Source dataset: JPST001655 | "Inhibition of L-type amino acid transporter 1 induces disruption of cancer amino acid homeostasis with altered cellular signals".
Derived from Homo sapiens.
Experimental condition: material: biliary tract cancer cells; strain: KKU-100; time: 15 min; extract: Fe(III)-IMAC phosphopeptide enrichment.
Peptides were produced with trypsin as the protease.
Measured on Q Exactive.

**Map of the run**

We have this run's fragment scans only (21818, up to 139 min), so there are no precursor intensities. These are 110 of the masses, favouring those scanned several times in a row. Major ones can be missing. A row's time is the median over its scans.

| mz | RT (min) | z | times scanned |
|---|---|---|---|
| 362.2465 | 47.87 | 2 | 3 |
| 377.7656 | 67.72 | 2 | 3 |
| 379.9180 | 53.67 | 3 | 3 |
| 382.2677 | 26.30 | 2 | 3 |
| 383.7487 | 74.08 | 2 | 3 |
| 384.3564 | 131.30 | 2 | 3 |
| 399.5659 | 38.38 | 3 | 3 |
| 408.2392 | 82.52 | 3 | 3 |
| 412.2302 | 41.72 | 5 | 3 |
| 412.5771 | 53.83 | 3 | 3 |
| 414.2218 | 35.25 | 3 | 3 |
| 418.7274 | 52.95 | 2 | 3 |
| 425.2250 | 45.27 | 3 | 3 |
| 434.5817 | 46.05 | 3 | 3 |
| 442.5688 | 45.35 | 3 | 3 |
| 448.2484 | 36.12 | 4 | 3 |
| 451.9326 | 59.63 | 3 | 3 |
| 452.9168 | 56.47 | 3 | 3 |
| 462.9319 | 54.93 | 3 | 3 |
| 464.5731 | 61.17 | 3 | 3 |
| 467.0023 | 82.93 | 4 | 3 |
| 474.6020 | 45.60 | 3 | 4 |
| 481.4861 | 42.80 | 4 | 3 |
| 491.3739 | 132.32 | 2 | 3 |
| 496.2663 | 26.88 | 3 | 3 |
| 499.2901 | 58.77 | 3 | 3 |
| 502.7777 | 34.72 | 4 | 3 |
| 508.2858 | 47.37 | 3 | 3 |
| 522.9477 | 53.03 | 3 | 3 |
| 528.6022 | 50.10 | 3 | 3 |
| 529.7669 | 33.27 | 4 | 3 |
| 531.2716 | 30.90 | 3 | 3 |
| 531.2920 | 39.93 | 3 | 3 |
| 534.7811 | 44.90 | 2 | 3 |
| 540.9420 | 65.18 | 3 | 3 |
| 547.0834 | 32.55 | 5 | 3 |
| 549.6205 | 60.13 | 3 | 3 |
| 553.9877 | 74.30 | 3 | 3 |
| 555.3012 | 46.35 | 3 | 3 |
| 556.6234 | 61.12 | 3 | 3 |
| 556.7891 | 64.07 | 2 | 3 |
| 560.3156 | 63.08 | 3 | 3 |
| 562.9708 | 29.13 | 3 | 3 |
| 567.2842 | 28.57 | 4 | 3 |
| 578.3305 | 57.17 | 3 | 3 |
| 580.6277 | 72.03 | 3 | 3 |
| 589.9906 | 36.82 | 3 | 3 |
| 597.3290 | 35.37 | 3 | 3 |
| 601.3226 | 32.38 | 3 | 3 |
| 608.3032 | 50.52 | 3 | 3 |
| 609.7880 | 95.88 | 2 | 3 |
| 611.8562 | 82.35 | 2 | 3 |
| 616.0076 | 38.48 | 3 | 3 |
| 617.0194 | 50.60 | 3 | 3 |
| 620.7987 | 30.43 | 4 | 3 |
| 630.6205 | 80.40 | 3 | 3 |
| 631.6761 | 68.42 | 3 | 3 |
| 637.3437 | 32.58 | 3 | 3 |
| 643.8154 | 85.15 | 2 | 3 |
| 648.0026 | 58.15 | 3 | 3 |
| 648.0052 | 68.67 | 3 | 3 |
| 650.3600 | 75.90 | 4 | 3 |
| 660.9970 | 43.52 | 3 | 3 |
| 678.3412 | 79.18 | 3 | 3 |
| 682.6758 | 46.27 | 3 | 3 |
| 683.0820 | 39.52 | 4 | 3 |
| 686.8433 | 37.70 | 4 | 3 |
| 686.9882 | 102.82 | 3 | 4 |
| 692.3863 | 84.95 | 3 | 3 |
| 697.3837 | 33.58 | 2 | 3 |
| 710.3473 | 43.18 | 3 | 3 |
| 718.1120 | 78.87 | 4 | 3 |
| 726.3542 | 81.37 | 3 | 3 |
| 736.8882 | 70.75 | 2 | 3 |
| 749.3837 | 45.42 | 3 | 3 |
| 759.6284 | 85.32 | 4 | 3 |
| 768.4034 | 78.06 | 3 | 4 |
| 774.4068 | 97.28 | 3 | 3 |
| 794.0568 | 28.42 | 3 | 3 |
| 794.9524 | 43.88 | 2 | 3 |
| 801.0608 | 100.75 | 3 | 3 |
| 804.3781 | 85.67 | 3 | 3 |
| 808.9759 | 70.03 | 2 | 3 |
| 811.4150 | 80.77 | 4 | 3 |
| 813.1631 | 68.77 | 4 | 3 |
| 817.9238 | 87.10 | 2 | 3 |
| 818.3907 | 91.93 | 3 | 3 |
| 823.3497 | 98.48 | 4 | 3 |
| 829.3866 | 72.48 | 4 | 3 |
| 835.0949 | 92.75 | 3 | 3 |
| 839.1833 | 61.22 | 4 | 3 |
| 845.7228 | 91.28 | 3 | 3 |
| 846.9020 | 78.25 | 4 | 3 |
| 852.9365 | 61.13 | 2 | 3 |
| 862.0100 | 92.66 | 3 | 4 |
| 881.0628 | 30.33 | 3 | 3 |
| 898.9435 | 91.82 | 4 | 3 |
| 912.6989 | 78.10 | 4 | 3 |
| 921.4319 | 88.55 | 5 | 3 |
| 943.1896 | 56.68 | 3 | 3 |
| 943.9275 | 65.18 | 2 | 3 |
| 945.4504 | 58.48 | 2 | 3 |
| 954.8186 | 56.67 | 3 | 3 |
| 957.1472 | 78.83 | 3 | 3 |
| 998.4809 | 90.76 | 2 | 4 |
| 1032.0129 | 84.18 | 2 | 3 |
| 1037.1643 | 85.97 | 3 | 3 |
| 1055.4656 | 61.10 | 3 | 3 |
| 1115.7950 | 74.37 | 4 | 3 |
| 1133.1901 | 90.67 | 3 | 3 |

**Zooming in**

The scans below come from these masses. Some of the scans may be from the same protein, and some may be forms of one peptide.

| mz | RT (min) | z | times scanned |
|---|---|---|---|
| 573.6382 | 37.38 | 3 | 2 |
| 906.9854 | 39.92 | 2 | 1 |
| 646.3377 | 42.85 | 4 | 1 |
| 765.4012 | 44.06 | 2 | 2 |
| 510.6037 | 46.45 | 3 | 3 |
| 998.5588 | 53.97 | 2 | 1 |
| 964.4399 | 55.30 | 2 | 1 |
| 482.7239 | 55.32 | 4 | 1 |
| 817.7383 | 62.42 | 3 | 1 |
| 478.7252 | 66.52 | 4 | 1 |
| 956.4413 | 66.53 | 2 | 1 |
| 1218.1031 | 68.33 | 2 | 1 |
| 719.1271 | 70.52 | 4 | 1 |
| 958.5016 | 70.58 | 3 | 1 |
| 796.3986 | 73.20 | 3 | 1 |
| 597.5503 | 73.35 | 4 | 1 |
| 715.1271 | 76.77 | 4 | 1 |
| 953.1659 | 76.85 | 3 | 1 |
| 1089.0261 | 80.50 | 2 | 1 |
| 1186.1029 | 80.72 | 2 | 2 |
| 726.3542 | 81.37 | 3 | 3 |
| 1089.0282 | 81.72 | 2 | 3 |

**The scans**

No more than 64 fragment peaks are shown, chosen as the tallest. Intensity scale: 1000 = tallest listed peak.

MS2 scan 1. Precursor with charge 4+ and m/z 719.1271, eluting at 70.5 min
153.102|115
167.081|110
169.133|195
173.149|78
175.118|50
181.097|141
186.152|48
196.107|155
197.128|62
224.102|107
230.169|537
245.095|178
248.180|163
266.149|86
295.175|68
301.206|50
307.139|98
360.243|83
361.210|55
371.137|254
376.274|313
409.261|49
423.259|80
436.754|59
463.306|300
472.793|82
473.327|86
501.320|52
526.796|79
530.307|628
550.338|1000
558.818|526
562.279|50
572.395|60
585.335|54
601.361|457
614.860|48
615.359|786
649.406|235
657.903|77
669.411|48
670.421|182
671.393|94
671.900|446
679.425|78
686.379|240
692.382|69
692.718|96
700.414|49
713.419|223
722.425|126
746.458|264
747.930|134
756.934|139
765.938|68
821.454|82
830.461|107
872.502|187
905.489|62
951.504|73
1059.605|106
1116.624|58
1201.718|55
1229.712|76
Ions assigned: y1 at 376.27 | y2 at 463.31 | y3 at 550.34 | y4 at 649.41 | y5 at 746.46 | b3++ at 423.26 | b4++ at 472.79 | b5 at 1059.61 | b5++ at 530.31 | b6 at 1116.62 | b6++ at 558.82 | b7 at 1229.71 | b7++ at 615.36 | b8++ at 671.90 | b9++ at 722.43 | b10++ at 765.94 | b11++ at 830.46 | y7-H3PO4 at 872.50 | y7-H3PO4++ at 436.75 | b9-H2O++ at 713.42 | b10-H2O++ at 756.93 | b11-H2O++ at 821.45 | a7 at 1201.72 | int(PV-CO) at 169.13 | int(PV) at 197.13 | int(PM[+15.9949]) at 245.10 | whole tag at 230.17
Interpretation: [+229.1629]-EK[+229.1629]EVDGLLTSEPM[+15.9949]GS[+79.9663]PVSSK[+229.1629]
Probability: 0.98
Other candidates: nothing close

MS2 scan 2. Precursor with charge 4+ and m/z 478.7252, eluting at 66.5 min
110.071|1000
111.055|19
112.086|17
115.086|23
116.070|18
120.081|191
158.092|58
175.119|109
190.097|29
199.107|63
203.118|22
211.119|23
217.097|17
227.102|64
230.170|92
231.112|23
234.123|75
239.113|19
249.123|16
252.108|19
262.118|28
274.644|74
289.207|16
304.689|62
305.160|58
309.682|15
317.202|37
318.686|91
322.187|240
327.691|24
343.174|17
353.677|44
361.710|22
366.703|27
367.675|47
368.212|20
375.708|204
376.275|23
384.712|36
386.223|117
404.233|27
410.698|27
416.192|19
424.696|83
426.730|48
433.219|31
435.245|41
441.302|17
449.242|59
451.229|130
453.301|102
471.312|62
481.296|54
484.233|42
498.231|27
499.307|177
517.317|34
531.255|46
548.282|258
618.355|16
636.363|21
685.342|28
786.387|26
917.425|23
Ions assigned: y1 at 175.12 | y2 at 322.19 | y3 at 451.23 | y4 at 548.28 | y4++ at 274.64 | y5 at 685.34 | y5++ at 343.17 | y6 at 786.39 | y7 at 917.43 | b1 at 317.20 | b4++ at 367.68 | b5++ at 424.70 | b6++ at 498.23 | y1-NH3 at 158.09 | y2-NH3 at 305.16 | y3-H2O at 433.22 | y4-NH3 at 531.26 | b2-H3PO4 at 386.22 | b3-H3PO4 at 499.31 | b4-H3PO4 at 636.36 | b4-H3PO4++ at 318.69 | b5-H3PO4++ at 375.71 | b6-H3PO4++ at 449.24 | a1 at 289.21 | int(PE-CO) at 199.11 | int(TH-CO) at 211.12 | int(PE) at 227.10 | int(NF-CO) at 234.12 | int(TH) at 239.11 | int(HN) at 252.11 | int(NF) at 262.12 | immonium H at 110.07 | immonium R-NH3 at 112.09 | immonium F at 120.08 | whole tag at 230.17
Interpretation: [+229.1629]-SS[+79.9663]IHNFMTHPEFR
Probability: 0.90
Other candidates: [+229.1629]-S[+79.9663]SIHNFMTHPEFR [0.05]
These differ only in where the modification sits.

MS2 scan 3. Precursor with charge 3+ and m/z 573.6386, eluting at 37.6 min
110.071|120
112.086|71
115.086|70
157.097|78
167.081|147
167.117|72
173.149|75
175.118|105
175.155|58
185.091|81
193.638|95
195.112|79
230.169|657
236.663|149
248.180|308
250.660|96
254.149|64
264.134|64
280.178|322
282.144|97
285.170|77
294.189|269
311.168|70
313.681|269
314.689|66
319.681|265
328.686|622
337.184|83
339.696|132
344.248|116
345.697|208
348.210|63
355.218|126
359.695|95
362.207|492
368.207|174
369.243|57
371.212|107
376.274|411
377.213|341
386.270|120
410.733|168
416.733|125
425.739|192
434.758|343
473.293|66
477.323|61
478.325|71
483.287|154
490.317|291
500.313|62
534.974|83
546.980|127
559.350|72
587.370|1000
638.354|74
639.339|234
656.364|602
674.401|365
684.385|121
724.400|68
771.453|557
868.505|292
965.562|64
Ions assigned: y1 at 376.27 | y2 at 490.32 | y3 at 587.37 | y3++ at 294.19 | y4 at 674.40 | y5 at 771.45 | y6 at 868.51 | y6++ at 434.76 | y7 at 965.56 | y7++ at 483.29 | b1 at 386.27 | b1++ at 193.64 | b2 at 500.31 | b2++ at 250.66 | y2-NH3 at 473.29 | b3-H3PO4++ at 285.17 | b4-H3PO4 at 656.36 | b4-H3PO4++ at 328.69 | b5-H3PO4++ at 377.21 | b6-H3PO4++ at 425.74 | int(SP-CO) at 157.10 | int(SP-H2O) at 167.08 | int(PP-CO) at 167.12 | int(SP) at 185.09 | int(PP) at 195.11 | int(SPP-H2O) at 264.13 | int(SPP) at 282.14 | immonium R-NH3 at 112.09 | whole tag at 230.17
Interpretation: [+229.1629]-RNS[+79.9663]SPPPSPNK[+229.1629]
Probability: 0.55
Other candidates: [+229.1629]-RNSS[+79.9663]PPPSPNK[+229.1629] [0.45]
These differ only in where the modification sits.

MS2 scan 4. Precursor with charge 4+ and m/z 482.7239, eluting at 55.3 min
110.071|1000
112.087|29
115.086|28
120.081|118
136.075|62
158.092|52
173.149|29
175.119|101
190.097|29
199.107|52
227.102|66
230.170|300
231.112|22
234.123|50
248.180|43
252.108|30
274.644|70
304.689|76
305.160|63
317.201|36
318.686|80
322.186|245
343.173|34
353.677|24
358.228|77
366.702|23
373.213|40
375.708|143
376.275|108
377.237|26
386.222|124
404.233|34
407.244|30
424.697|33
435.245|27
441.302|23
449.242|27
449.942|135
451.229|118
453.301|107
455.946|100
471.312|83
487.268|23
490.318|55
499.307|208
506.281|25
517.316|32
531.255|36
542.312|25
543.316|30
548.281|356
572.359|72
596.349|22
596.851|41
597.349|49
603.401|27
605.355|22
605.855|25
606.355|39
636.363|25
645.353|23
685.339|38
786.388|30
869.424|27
Compared with scan 2, the neutral mass is about 15.99 Da heavier. Recurring here: scan 2's y1, y2, y3, y4, y4++, y5, y5++ and y6.
Ions assigned: y1 at 175.12 | y2 at 322.19 | y3 at 451.23 | y4 at 548.28 | y4++ at 274.64 | y5 at 685.34 | y5++ at 343.17 | y6 at 786.39 | b1 at 317.20 | b5++ at 424.70 | y1-NH3 at 158.09 | y2-NH3 at 305.16 | y4-NH3 at 531.26 | y7-CH4SO at 869.42 | b2-H3PO4 at 386.22 | b3-H3PO4 at 499.31 | b4-H3PO4 at 636.36 | b4-H3PO4++ at 318.69 | b5-H3PO4++ at 375.71 | b6-H3PO4++ at 449.24 | int(PE-CO) at 199.11 | int(PE) at 227.10 | int(HN) at 252.11 | immonium H at 110.07 | immonium R-NH3 at 112.09 | immonium F at 120.08 | whole tag at 230.17
Interpretation: [+229.1629]-SS[+79.9663]IHNFM[+15.9949]THPEFR
Probability: 0.90
Other candidates: [+229.1629]-S[+79.9663]SIHNFM[+15.9949]THPEFR [0.10]
These differ only in where the modification sits.

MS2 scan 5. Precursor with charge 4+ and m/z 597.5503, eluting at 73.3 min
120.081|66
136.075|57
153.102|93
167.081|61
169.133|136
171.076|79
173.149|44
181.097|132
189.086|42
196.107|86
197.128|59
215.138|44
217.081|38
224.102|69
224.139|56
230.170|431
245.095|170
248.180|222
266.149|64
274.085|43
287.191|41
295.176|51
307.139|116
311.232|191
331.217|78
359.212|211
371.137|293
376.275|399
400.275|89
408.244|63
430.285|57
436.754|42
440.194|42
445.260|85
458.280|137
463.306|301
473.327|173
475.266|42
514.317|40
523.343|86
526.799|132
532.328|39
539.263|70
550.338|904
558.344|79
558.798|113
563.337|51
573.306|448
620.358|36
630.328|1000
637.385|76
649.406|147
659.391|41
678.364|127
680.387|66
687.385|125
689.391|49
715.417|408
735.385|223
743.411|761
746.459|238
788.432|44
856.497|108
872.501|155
Compared with scan 1, this peptide measures about 486.31 Da lighter. The peaks in common include that scan's y1, y2, y3, y4 and y5. Shifted by that mass: scan 1's b5 to 573.31 (b3 here), b6 to 630.33 (b4 here), b7 to 743.41 (b5 here).
Ions assigned: y1 at 376.28 | y2 at 463.31 | y3 at 550.34 | y4 at 649.41 | y5 at 746.46 | b1 at 359.21 | b2 at 458.28 | b3 at 573.31 | b4 at 630.33 | b5 at 743.41 | b6 at 856.50 | y3-H2O at 532.33 | y6-H3PO4++ at 408.24 | y7-H3PO4 at 872.50 | y7-H3PO4++ at 436.75 | y9-H3PO4++ at 558.80 | a1 at 331.22 | a2 at 430.29 | a5 at 715.42 | int(PV-CO) at 169.13 | int(TS-H2O) at 171.08 | int(TS) at 189.09 | int(PV) at 197.13 | int(LT) at 215.14 | int(SE) at 217.08 | int(PM[+15.9949]) at 245.10 | whole tag at 230.17
Interpretation: [+229.1629]-EVDGLLTSEPM[+15.9949]GS[+79.9663]PVSSK[+229.1629]
Probability: 0.99
Other candidates: nothing close

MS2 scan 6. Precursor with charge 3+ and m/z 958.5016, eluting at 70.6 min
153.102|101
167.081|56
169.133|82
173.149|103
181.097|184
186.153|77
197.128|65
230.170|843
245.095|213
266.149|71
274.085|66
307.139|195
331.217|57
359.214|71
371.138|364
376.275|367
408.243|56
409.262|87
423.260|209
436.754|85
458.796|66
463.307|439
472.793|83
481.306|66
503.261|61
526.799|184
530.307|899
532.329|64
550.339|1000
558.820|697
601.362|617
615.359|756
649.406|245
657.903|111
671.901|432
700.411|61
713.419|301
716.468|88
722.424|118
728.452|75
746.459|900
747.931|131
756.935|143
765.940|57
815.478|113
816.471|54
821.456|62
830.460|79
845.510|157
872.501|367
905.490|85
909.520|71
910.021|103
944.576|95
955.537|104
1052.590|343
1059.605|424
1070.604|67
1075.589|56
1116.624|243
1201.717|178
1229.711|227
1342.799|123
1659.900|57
Same neutral mass as scan 1, at another charge and at about the same time. The peaks in common include scan 1's b9++, b10++, b11++, y1, y2, y3, y4 and y5.
Ions assigned: y1 at 376.28 | y2 at 463.31 | y3 at 550.34 | y4 at 649.41 | y5 at 746.46 | b1 at 359.21 | b2 at 716.47 | b3 at 845.51 | b3++ at 423.26 | b4 at 944.58 | b4++ at 472.79 | b5 at 1059.61 | b5++ at 530.31 | b6 at 1116.62 | b6++ at 558.82 | b7 at 1229.71 | b7++ at 615.36 | b8 at 1342.80 | b8++ at 671.90 | b9++ at 722.42 | b10++ at 765.94 | b11++ at 830.46 | y3-H2O at 532.33 | y5-H2O at 728.45 | y6-H3PO4 at 815.48 | y6-H3PO4++ at 408.24 | y7-H3PO4 at 872.50 | y7-H3PO4++ at 436.75 | b9-H2O++ at 713.42 | b10-H2O++ at 756.94 | b11-H2O++ at 821.46 | a1 at 331.22 | a7 at 1201.72 | int(PV-CO) at 169.13 | int(PV) at 197.13 | int(PM[+15.9949]) at 245.10 | whole tag at 230.17
Interpretation: [+229.1629]-EK[+229.1629]EVDGLLTSEPM[+15.9949]GS[+79.9663]PVSSK[+229.1629]
Probability: 0.99
Other candidates: nothing close

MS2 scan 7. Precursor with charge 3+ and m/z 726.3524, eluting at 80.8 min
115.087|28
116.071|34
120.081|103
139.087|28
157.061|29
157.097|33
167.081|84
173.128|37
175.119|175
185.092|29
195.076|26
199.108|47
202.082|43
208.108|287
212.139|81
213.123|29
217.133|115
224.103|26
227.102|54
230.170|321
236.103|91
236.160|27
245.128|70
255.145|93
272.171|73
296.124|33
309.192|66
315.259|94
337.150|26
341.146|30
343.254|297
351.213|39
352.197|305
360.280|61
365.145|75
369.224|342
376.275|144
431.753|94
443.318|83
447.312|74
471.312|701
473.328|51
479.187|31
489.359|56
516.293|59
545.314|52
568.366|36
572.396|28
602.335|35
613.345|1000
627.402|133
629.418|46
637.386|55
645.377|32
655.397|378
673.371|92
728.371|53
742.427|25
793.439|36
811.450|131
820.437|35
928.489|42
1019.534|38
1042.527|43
Ions assigned: y1 at 175.12 | y2 at 272.17 | y3 at 369.22 | y4 at 516.29 | y5 at 613.35 | y6 at 728.37 | y8 at 928.49 | y9 at 1042.53 | b1 at 343.25 | b2 at 471.31 | b3 at 568.37 | b4 at 655.40 | b5 at 742.43 | y2-NH3 at 255.15 | y3-H2O at 351.21 | y3-NH3 at 352.20 | b4-H2O at 637.39 | b6-H3PO4 at 811.45 | a1 at 315.26 | a2 at 443.32 | a4 at 627.40 | int(PS-CO) at 157.10 | int(PS-H2O) at 167.08 | int(PS) at 185.09 | int(PE-CO) at 199.11 | int(NS) at 202.08 | int(PF-CO) at 217.13 | int(PE) at 227.10 | int(PF) at 245.13 | int(PEN) at 341.15 | immonium F at 120.08 | whole tag at 230.17
Interpretation: [+229.1629]-LQPSSS[+79.9663]PENSLDPFPPR
Probability: 0.98
Other candidates: nothing close

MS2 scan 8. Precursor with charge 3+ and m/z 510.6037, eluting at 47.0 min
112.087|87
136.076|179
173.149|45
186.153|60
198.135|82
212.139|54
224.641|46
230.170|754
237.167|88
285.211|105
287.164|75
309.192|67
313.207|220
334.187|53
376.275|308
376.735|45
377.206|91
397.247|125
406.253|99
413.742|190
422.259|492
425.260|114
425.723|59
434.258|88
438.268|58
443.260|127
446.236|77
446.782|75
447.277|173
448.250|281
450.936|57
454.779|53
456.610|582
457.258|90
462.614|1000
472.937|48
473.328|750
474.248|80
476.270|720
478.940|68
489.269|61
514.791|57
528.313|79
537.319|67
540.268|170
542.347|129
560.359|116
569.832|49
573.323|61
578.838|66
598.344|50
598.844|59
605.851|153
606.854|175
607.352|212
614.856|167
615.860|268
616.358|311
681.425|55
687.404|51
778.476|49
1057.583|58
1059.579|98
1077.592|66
Ions assigned: y1 at 376.28 | y2 at 473.33 | y2++ at 237.17 | b1 at 377.21 | b2 at 540.27 | y3-H3PO4 at 542.35 | y6-H3PO4++ at 446.78 | y7-H3PO4++ at 528.31 | b2-CH4SO at 476.27 | b3-CH4SO at 573.32 | precursor-CH4SO+++ at 489.27 | immonium R-NH3 at 112.09 | immonium Y at 136.08 | whole tag at 230.17
Interpretation: [+229.1629]-M[+15.9949]YPPRS[+79.9663]PK[+229.1629]
Probability: 0.99
Other candidates: nothing close

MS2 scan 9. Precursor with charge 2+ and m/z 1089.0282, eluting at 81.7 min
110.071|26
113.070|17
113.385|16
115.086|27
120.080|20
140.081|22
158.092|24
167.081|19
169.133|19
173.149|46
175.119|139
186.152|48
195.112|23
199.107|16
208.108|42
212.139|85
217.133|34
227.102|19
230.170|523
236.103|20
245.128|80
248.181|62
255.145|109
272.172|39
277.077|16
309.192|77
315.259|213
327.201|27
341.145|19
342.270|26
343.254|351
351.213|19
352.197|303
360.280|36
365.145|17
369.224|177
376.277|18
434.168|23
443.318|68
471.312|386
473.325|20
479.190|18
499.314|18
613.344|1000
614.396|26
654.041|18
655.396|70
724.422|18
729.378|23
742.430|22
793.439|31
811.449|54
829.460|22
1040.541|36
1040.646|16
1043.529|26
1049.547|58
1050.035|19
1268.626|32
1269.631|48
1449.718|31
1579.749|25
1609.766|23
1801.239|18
Same neutral mass as scan 7, in a different charge state. The peaks in common include scan 7's b1, b2, b4, b5, y1, y2, y3 and y5.
Ions assigned: y1 at 175.12 | y2 at 272.17 | y3 at 369.22 | y5 at 613.34 | y11 at 1268.63 | b1 at 343.25 | b2 at 471.31 | b4 at 655.40 | b5 at 742.43 | y1-NH3 at 158.09 | y2-NH3 at 255.15 | y3-H2O at 351.21 | y3-NH3 at 352.20 | b5-H2O at 724.42 | b6-H3PO4 at 811.45 | a1 at 315.26 | a2 at 443.32 | int(PP) at 195.11 | int(PE-CO) at 199.11 | int(PF-CO) at 217.13 | int(PE) at 227.10 | int(PF) at 245.13 | int(PEN) at 341.15 | immonium F at 120.08 | whole tag at 230.17 | y11 isotope at 1269.63
Interpretation: [+229.1629]-LQPSSS[+79.9663]PENSLDPFPPR
Probability: 0.85
Other candidates: [+229.1629]-LQPSSSPENS[+79.9663]LDPFPPR [0.15]
These differ only in where the modification sits.

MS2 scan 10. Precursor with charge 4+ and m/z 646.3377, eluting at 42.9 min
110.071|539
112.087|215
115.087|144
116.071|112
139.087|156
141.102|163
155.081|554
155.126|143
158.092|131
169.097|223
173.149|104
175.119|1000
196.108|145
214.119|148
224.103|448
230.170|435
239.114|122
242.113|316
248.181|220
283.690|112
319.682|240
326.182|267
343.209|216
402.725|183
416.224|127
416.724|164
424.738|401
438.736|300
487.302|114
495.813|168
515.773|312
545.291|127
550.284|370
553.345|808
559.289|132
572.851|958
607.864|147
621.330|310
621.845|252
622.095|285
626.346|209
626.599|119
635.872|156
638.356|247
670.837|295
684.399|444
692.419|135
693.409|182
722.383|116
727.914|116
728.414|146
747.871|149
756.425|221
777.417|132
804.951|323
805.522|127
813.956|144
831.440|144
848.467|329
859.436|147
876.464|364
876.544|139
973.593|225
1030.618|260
Ions assigned: y1 at 175.12 | y3 at 343.21 | y5 at 553.35 | y9++ at 495.81 | y11++ at 572.85 | b3 at 638.36 | b3++ at 319.68 | b5 at 876.46 | b5++ at 438.74 | b7++ at 515.77 | b8++ at 559.29 | y1-NH3 at 158.09 | y3-NH3 at 326.18 | y6-NH3 at 692.42 | y8-NH3 at 876.54 | y9-NH3 at 973.59 | y9-NH3++ at 487.30 | y10-NH3 at 1030.62 | y13-H3PO4++ at 635.87 | y14-H3PO4++ at 684.40 | y15-H3PO4++ at 727.91 | y16-H3PO4++ at 756.43 | y17-H3PO4++ at 804.95 | b3-NH3 at 621.33 | b4-NH3 at 722.38 | b5-NH3 at 859.44 | b8-H2O++ at 550.28 | b11-H3PO4++ at 670.84 | b13-H3PO4++ at 747.87 | a5 at 848.47 | precursor-H3PO4++++ at 621.85 | int(PA-CO) at 141.10 | int(PG) at 155.08 | int(PA) at 169.10 | int(PGS-H2O) at 224.10 | int(TH) at 239.11 | int(PGS) at 242.11 | immonium H at 110.07 | immonium R-NH3 at 112.09 | whole tag at 230.17 | precursor-H3PO4++++ isotope at 622.10 | y15-H3PO4++ isotope at 728.41
Interpretation: [+229.1629]-HRDTHPGSPGS[+79.9663]PGPALRPLPAR
Probability: 0.90
Other candidates: [+229.1629]-HRDTHPGS[+79.9663]PGSPGPALRPLPAR [0.10]
These differ only in where the modification sits.

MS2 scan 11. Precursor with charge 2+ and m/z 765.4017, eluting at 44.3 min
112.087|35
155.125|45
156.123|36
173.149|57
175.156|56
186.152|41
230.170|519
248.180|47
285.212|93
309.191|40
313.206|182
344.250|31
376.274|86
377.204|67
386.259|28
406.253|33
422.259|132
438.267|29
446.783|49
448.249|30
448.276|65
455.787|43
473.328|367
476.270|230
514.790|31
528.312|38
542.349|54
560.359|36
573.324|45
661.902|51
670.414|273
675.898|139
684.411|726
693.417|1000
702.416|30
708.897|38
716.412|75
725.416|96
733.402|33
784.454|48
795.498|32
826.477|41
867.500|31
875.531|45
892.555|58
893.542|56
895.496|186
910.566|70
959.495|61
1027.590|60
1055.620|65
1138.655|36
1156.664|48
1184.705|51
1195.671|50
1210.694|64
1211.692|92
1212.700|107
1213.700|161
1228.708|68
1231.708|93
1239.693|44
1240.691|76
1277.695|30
The same neutral mass as scan 8, at another charge, but 3 min earlier. Recurring here: that scan's b1, y1 and y2.
Ions assigned: y1 at 376.27 | y2 at 473.33 | b1 at 377.20 | y3-H3PO4 at 542.35 | y5-H3PO4 at 795.50 | y6-H3PO4 at 892.56 | y6-H3PO4++ at 446.78 | y7-H3PO4 at 1055.62 | y7-H3PO4++ at 528.31 | b2-CH4SO at 476.27 | b3-CH4SO at 573.32 | b5-CH4SO at 826.48 | b6-H3PO4 at 959.50 | precursor-H3PO4++ at 716.41 | precursor-CH4SO++ at 733.40 | immonium R-NH3 at 112.09 | whole tag at 230.17
Interpretation: [+229.1629]-M[+15.9949]YPPRS[+79.9663]PK[+229.1629]
Probability: 0.90
Other candidates: nothing close

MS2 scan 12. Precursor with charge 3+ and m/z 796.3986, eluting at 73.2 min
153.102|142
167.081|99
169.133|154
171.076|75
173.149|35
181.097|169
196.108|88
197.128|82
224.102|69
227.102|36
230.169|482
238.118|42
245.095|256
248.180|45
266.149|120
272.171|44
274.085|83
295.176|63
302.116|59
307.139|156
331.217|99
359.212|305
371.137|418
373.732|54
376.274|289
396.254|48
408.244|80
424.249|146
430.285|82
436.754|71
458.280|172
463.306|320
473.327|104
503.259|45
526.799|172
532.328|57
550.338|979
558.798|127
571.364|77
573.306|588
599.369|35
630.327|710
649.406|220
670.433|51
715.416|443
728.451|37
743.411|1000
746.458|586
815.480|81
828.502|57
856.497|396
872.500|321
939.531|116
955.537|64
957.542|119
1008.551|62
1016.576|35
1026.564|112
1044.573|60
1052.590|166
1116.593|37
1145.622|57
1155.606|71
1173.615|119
Same neutral mass as scan 5, at another charge and at about the same time. The peaks in common include scan 5's b4, b5, b6, y1, y2, y3, y4 and y5.
Ions assigned: y1 at 376.27 | y2 at 463.31 | y3 at 550.34 | y4 at 649.41 | y5 at 746.46 | y5++ at 373.73 | b1 at 359.21 | b2 at 458.28 | b3 at 573.31 | b4 at 630.33 | b5 at 743.41 | b6 at 856.50 | b7 at 957.54 | b8 at 1044.57 | b9 at 1173.62 | y3-H2O at 532.33 | y5-H2O at 728.45 | y6-H3PO4 at 815.48 | y6-H3PO4++ at 408.24 | y7-H3PO4 at 872.50 | y7-H3PO4++ at 436.75 | y9-H3PO4 at 1116.59 | y9-H3PO4++ at 558.80 | b7-H2O at 939.53 | b8-H2O at 1026.56 | b9-H2O at 1155.61 | a1 at 331.22 | a2 at 430.29 | a5 at 715.42 | a6 at 828.50 | a8 at 1016.58 | a9 at 1145.62 | int(PV-CO) at 169.13 | int(PV) at 197.13 | int(EP) at 227.10 | int(PM[+15.9949]) at 245.10 | int(PM[+15.9949]G) at 302.12 | whole tag at 230.17
Interpretation: [+229.1629]-EVDGLLTSEPM[+15.9949]GS[+79.9663]PVSSK[+229.1629]
Probability: 0.99
Other candidates: nothing close

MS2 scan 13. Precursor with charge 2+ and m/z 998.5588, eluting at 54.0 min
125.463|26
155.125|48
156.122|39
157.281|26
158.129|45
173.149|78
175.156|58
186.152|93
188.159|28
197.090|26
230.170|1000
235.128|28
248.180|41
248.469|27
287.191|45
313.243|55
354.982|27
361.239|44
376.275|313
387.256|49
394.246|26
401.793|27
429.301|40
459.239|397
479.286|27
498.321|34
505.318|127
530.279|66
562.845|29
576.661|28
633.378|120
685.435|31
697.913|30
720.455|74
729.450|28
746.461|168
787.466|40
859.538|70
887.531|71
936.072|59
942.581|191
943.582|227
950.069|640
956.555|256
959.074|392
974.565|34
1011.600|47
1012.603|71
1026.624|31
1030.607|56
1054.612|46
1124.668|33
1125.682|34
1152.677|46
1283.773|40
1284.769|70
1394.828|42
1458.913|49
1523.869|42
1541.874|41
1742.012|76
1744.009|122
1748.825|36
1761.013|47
Ions assigned: y1 at 376.28 | y2 at 505.32 | y3 at 633.38 | y4 at 746.46 | y6 at 942.58 | b1 at 287.19 | b3 at 459.24 | b4 at 530.28 | b5 at 887.53 | y7-H3PO4 at 1011.60 | y9-H3PO4++ at 720.46 | b6-H3PO4 at 956.56 | b8-H3PO4 at 1152.68 | a5 at 859.54 | whole tag at 230.17 | y6 isotope at 943.58
Interpretation: [+229.1629]-GGDAK[+229.1629]S[+79.9663]PVLQEK[+229.1629]
Probability: 0.99
Other candidates: nothing close

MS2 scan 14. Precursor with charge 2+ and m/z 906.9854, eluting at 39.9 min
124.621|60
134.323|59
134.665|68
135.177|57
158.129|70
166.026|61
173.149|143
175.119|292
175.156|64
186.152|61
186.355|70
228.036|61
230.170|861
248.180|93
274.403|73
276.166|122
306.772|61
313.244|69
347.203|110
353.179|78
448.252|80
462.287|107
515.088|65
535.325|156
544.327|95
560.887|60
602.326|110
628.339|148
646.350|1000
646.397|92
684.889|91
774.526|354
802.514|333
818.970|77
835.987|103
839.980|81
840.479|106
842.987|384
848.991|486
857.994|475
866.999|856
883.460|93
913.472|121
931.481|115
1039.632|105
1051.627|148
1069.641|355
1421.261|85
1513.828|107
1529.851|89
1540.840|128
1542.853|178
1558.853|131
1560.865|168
Ions assigned: y1 at 175.12 | y2 at 276.17 | y3 at 347.20 | y4 at 448.25 | y6 at 646.35 | b3 at 802.51 | y6-H2O at 628.34 | y9-H3PO4 at 913.47 | b6-H3PO4 at 1069.64 | b6-H3PO4++ at 535.33 | a3 at 774.53 | precursor-H3PO4++ at 857.99 | whole tag at 230.17
Interpretation: [+229.1629]-TNK[+229.1629]PST[+79.9663]PTTATR
Probability: 0.95
Other candidates: nothing close

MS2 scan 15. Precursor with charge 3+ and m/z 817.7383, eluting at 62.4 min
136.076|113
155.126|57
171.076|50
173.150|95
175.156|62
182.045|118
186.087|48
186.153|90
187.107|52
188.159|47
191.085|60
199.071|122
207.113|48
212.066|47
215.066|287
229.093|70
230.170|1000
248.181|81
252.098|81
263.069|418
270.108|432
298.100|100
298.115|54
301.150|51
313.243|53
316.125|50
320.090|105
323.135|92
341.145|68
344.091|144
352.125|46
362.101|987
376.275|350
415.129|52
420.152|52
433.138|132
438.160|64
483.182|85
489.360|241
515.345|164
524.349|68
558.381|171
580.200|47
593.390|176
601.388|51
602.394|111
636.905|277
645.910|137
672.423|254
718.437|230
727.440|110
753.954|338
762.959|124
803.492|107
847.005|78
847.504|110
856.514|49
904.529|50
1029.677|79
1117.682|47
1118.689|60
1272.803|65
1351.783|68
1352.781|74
Ions assigned: y1 at 376.28 | y2 at 489.36 | b2 at 215.07 | b3 at 362.10 | b4 at 433.14 | y3-H3PO4 at 558.38 | y4-H3PO4 at 672.42 | y5-H3PO4 at 1029.68 | y5-H3PO4++ at 515.35 | y7-H3PO4++ at 593.39 | y8-H3PO4 at 1272.80 | y8-H3PO4++ at 636.91 | y9-H3PO4++ at 718.44 | y10-H3PO4++ at 753.95 | y11-H3PO4++ at 803.49 | y12-H3PO4++ at 847.01 | b3-H2O at 344.09 | b4-H2O at 415.13 | b5-CH4SO at 483.18 | int(AN) at 186.09 | int(SV) at 187.11 | int(NN) at 229.09 | int(DM[+15.9949]) at 263.07 | int(NNS-H2O) at 298.12 | int(NSV) at 301.15 | int(NNS) at 316.13 | int(SGVK[+229.1629]) at 601.39 | immonium Y at 136.08 | whole tag at 230.17 | y12-H3PO4++ isotope at 847.50
Interpretation: [+42.0106]-GDM[+15.9949]ANNSVAYSGVK[+229.1629]NS[+79.9663]LK[+229.1629]
Probability: 0.99
Other candidates: nothing close

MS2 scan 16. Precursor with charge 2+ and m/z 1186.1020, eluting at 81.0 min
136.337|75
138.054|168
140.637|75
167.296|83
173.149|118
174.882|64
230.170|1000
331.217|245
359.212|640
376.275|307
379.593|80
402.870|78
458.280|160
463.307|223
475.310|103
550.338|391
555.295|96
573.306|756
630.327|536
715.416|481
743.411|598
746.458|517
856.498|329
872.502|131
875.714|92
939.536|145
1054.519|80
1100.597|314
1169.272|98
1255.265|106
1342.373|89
Relative to scan 5, the neutral mass is about 15.98 Da lighter. The peaks in common include that scan's b3, b4, b5, b6, y1, y2, y3 and y5.
Ions assigned: y1 at 376.28 | y2 at 463.31 | y3 at 550.34 | y5 at 746.46 | b1 at 359.21 | b2 at 458.28 | b3 at 573.31 | b4 at 630.33 | b5 at 743.41 | b6 at 856.50 | y7-H3PO4 at 872.50 | y9-H3PO4 at 1100.60 | b3-H2O at 555.30 | b7-H2O at 939.54 | a1 at 331.22 | a5 at 715.42 | whole tag at 230.17
Interpretation: [+229.1629]-EVDGLLTSEPMGS[+79.9663]PVSSK[+229.1629]
Probability: 0.99
Other candidates: nothing close

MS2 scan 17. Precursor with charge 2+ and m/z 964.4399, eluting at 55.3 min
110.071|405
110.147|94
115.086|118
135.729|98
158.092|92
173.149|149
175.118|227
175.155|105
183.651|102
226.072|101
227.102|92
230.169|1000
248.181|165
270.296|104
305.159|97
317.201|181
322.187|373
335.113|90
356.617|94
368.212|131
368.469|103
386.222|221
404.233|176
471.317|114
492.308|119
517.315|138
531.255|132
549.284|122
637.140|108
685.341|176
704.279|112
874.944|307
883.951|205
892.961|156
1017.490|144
The same neutral mass as scan 4, at another charge and at about the same time. A modification may sit on another residue here, which would move the fragments between the two sites. Shared peaks include that scan's b1, y1, y2 and y5.
Ions assigned: y1 at 175.12 | y2 at 322.19 | y5 at 685.34 | b1 at 317.20 | b2 at 404.23 | b3 at 517.32 | y1-NH3 at 158.09 | y2-NH3 at 305.16 | y4-NH3 at 531.26 | b2-H2O at 386.22 | immonium H at 110.07 | whole tag at 230.17
Interpretation: [+229.1629]-SSIHNFM[+15.9949]T[+79.9663]HPEFR
Probability: 0.98
Other candidates: nothing close

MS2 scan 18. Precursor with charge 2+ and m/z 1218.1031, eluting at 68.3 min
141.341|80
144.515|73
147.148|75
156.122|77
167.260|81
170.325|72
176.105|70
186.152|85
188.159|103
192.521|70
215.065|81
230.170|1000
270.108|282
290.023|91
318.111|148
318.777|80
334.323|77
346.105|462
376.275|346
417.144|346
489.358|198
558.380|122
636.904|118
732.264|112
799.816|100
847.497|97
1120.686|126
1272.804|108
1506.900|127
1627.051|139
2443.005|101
Compared with scan 15, this peptide measures about 16.00 Da lighter. The peaks in common include that scan's b2, y1 and y2. Moved by the same mass: scan 15's b3 to 346.11, b4 to 417.14.
Ions assigned: y1 at 376.28 | y2 at 489.36 | b2 at 215.07 | b3 at 346.11 | b4 at 417.14 | b7 at 732.26 | y3-H3PO4 at 558.38 | y8-H3PO4 at 1272.80 | y10-H3PO4 at 1506.90 | a3 at 318.11 | whole tag at 230.17
Interpretation: [+42.0106]-GDMANNSVAYSGVK[+229.1629]NS[+79.9663]LK[+229.1629]
Probability: 0.80
Other candidates: [+42.0106]-GDMANNSVAYS[+79.9663]GVK[+229.1629]NSLK[+229.1629] [0.15]
These differ only in where the modification sits.

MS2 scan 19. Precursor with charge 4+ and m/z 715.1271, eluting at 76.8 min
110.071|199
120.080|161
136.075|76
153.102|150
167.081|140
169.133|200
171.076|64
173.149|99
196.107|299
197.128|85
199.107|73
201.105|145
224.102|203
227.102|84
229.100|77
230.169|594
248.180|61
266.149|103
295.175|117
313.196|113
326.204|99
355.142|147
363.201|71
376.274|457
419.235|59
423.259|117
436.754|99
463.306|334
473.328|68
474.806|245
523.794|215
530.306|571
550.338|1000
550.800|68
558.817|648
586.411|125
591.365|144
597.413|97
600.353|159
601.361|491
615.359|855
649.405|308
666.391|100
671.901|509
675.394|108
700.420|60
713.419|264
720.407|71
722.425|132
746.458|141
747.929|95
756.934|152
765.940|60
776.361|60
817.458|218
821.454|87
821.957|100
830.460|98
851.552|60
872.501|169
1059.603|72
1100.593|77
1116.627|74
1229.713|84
Compared with scan 1, the neutral mass is about 16.00 Da lighter. The peaks in common include that scan's b9++, b10++, b11++, y1, y2, y3, y4 and y5.
Ions assigned: y1 at 376.27 | y2 at 463.31 | y3 at 550.34 | y4 at 649.41 | y5 at 746.46 | b3++ at 423.26 | b5 at 1059.60 | b5++ at 530.31 | b6 at 1116.63 | b6++ at 558.82 | b7 at 1229.71 | b7++ at 615.36 | b8++ at 671.90 | b9++ at 722.43 | b10++ at 765.94 | b11++ at 830.46 | y7-H3PO4 at 872.50 | y7-H3PO4++ at 436.75 | y9-H3PO4 at 1100.59 | y9-H3PO4++ at 550.80 | b9-H2O++ at 713.42 | b10-H2O++ at 756.93 | b11-H2O++ at 821.45 | int(PV-CO) at 169.13 | int(PV) at 197.13 | int(EP-CO) at 199.11 | int(PM-CO) at 201.11 | int(EP) at 227.10 | int(PM) at 229.10 | whole tag at 230.17 | b11-H2O++ isotope at 821.96
Interpretation: [+229.1629]-EK[+229.1629]EVDGLLTSEPMGS[+79.9663]PVSSK[+229.1629]
Probability: 0.99
Other candidates: nothing close

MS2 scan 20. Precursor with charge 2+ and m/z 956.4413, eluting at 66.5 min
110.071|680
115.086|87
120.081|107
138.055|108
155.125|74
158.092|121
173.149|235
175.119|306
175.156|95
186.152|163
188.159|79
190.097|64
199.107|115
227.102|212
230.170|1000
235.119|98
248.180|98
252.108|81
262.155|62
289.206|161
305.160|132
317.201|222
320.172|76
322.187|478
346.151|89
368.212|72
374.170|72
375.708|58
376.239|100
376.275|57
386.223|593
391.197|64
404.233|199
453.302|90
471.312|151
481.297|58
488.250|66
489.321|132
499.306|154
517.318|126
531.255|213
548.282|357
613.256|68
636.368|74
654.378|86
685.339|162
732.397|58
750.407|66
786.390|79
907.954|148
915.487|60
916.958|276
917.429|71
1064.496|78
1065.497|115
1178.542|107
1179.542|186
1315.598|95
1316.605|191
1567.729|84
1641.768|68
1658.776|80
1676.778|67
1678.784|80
The same neutral mass as scan 2, at another charge and at about the same time. Shared peaks include scan 2's b1, y1, y2, y4, y5, y6 and y7.
Ions assigned: y1 at 175.12 | y2 at 322.19 | y4 at 548.28 | y5 at 685.34 | y6 at 786.39 | y7 at 917.43 | y8 at 1064.50 | y9 at 1178.54 | y10 at 1315.60 | b1 at 317.20 | y1-NH3 at 158.09 | y2-NH3 at 305.16 | y4-NH3 at 531.26 | b2-H3PO4 at 386.22 | b3-H3PO4 at 499.31 | b4-H3PO4 at 636.37 | b5-H3PO4 at 750.41 | a1 at 289.21 | int(PE-CO) at 199.11 | int(PE) at 227.10 | int(HP) at 235.12 | int(HN) at 252.11 | int(PEF) at 374.17 | immonium H at 110.07 | immonium F at 120.08 | whole tag at 230.17
Interpretation: [+229.1629]-SS[+79.9663]IHNFMTHPEFR
Probability: 0.98
Other candidates: nothing close

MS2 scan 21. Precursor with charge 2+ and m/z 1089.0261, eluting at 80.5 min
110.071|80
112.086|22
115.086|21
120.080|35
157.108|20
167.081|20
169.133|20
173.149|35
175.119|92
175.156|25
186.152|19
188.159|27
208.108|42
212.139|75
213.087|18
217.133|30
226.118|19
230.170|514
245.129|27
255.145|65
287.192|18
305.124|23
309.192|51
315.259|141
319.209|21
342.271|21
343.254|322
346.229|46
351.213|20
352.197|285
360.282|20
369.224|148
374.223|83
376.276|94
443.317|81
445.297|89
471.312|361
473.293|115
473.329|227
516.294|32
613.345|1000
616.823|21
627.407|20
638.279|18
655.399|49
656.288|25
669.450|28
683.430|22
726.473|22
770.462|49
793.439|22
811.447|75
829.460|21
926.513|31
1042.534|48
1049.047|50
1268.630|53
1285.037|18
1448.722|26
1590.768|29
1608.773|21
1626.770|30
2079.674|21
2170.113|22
The same neutral mass as scan 7, at another charge and at about the same time. The peaks in common include that scan's b1, b2, b4, y1, y3, y4, y5 and y9.
Ions assigned: y1 at 175.12 | y3 at 369.22 | y4 at 516.29 | y5 at 613.35 | y9 at 1042.53 | y11 at 1268.63 | b1 at 343.25 | b2 at 471.31 | b4 at 655.40 | y1-H2O at 157.11 | y2-NH3 at 255.15 | y3-H2O at 351.21 | y3-NH3 at 352.20 | y15-H3PO4 at 1608.77 | b6-H3PO4 at 811.45 | a1 at 315.26 | a2 at 443.32 | int(DP) at 213.09 | int(PF-CO) at 217.13 | int(QP) at 226.12 | int(PF) at 245.13 | int(PENSLD) at 656.29 | immonium R-NH3 at 112.09 | immonium F at 120.08 | whole tag at 230.17
Interpretation: [+229.1629]-LQPSSS[+79.9663]PENSLDPFPPR
Probability: 0.70
Other candidates: [+229.1629]-LQPSS[+79.9663]SPENSLDPFPPR [0.25]
These differ only in where the modification sits.

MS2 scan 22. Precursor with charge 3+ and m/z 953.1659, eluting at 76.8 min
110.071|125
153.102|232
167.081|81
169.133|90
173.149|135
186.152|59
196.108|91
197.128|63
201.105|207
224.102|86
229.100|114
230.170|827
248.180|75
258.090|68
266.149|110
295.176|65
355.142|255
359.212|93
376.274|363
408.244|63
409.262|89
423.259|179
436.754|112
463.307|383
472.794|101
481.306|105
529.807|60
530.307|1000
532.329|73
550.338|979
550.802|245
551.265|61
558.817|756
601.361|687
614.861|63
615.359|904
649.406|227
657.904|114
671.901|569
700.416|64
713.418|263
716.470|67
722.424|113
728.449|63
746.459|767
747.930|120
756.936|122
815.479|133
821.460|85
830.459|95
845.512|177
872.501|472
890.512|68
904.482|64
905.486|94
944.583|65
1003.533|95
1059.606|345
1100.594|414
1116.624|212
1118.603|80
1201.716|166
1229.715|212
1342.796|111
Same neutral mass as scan 19, at another charge and at about the same time. The peaks in common include scan 19's b8++, b9++, b11++, y1, y2, y3, y4 and y5.
Ions assigned: y1 at 376.27 | y2 at 463.31 | y3 at 550.34 | y4 at 649.41 | y5 at 746.46 | y8++ at 551.27 | b1 at 359.21 | b2 at 716.47 | b3 at 845.51 | b3++ at 423.26 | b4 at 944.58 | b4++ at 472.79 | b5 at 1059.61 | b5++ at 530.31 | b6 at 1116.62 | b6++ at 558.82 | b7 at 1229.72 | b7++ at 615.36 | b8 at 1342.80 | b8++ at 671.90 | b9++ at 722.42 | b11++ at 830.46 | y3-H2O at 532.33 | y5-H2O at 728.45 | y6-H3PO4 at 815.48 | y6-H3PO4++ at 408.24 | y7-H3PO4 at 872.50 | y7-H3PO4++ at 436.75 | y8-H3PO4 at 1003.53 | y9-H3PO4 at 1100.59 | y9-H3PO4++ at 550.80 | b9-H2O++ at 713.42 | b10-H2O++ at 756.94 | b11-H2O++ at 821.46 | a7 at 1201.72 | int(PV-CO) at 169.13 | int(PV) at 197.13 | int(PM-CO) at 201.11 | int(PM) at 229.10 | whole tag at 230.17
Interpretation: [+229.1629]-EK[+229.1629]EVDGLLTSEPMGS[+79.9663]PVSSK[+229.1629]
Probability: 0.99
Other candidates: nothing close

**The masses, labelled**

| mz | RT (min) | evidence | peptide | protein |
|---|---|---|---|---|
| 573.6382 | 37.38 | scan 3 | [+229.1629]-RNS[+79.9663]SPPPSPNK[+229.1629] (site uncertain) | ATP2B1 |
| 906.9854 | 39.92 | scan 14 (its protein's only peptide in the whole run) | [+229.1629]-TNK[+229.1629]PST[+79.9663]PTTATR | SPAST (rests on one peptide) |
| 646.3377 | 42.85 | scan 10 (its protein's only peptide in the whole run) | [+229.1629]-HRDTHPGSPGS[+79.9663]PGPALRPLPAR (site uncertain) | ZNF444 (rests on one peptide) |
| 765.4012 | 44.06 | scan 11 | [+229.1629]-M[+15.9949]YPPRS[+79.9663]PK[+229.1629] | ATXN2L |
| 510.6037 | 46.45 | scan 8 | [+229.1629]-M[+15.9949]YPPRS[+79.9663]PK[+229.1629] | ATXN2L |
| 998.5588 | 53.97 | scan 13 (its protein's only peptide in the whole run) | [+229.1629]-GGDAK[+229.1629]S[+79.9663]PVLQEK[+229.1629] | ZNF316 (rests on one peptide) |
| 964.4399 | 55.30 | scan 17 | [+229.1629]-SSIHNFM[+15.9949]T[+79.9663]HPEFR | ATP2B1 |
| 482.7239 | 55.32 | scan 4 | [+229.1629]-SS[+79.9663]IHNFM[+15.9949]THPEFR (site uncertain) | ATP2B1 |
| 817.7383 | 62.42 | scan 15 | [+42.0106]-GDM[+15.9949]ANNSVAYSGVK[+229.1629]NS[+79.9663]LK[+229.1629] | ATP2B1 |
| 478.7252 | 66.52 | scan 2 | [+229.1629]-SS[+79.9663]IHNFMTHPEFR (site uncertain) | ATP2B1 |
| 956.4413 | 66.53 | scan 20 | [+229.1629]-SS[+79.9663]IHNFMTHPEFR | ATP2B1 |
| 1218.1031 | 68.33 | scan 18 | [+42.0106]-GDMANNSVAYSGVK[+229.1629]NS[+79.9663]LK[+229.1629] (site uncertain) | ATP2B1 |
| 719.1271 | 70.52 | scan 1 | [+229.1629]-EK[+229.1629]EVDGLLTSEPM[+15.9949]GS[+79.9663]PVSSK[+229.1629] | ATXN2L |
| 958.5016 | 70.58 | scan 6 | [+229.1629]-EK[+229.1629]EVDGLLTSEPM[+15.9949]GS[+79.9663]PVSSK[+229.1629] | ATXN2L |
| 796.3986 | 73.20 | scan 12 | [+229.1629]-EVDGLLTSEPM[+15.9949]GS[+79.9663]PVSSK[+229.1629] | ATXN2L |
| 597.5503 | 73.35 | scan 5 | [+229.1629]-EVDGLLTSEPM[+15.9949]GS[+79.9663]PVSSK[+229.1629] | ATXN2L |
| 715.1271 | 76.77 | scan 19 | [+229.1629]-EK[+229.1629]EVDGLLTSEPMGS[+79.9663]PVSSK[+229.1629] | ATXN2L |
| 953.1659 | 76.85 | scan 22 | [+229.1629]-EK[+229.1629]EVDGLLTSEPMGS[+79.9663]PVSSK[+229.1629] | ATXN2L |
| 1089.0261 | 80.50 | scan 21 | [+229.1629]-LQPSSS[+79.9663]PENSLDPFPPR (site uncertain) | ATXN2L |
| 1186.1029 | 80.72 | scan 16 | [+229.1629]-EVDGLLTSEPMGS[+79.9663]PVSSK[+229.1629] | ATXN2L |
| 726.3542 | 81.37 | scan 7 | [+229.1629]-LQPSSS[+79.9663]PENSLDPFPPR | ATXN2L |
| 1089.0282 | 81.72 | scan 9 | [+229.1629]-LQPSSS[+79.9663]PENSLDPFPPR (site uncertain) | ATXN2L |

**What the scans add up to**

- Scans 1, 5, 6, 7, 8, 9, 11, 12, 16, 19, 21 and 22: 4 peptides of Ataxin-2-like protein (ATXN2L, Q8WWM7). These scans cover residues 444-451, 554-570 and 580-599 of its 1075 residues.
- Scans 2, 3, 4, 15, 17, 18 and 20: 3 peptides of Plasma membrane calcium-transporting ATPase 1 (ATP2B1, P20020). These scans cover residues 2-19, 1139-1151 and 1175-1185 of its 1220 residues.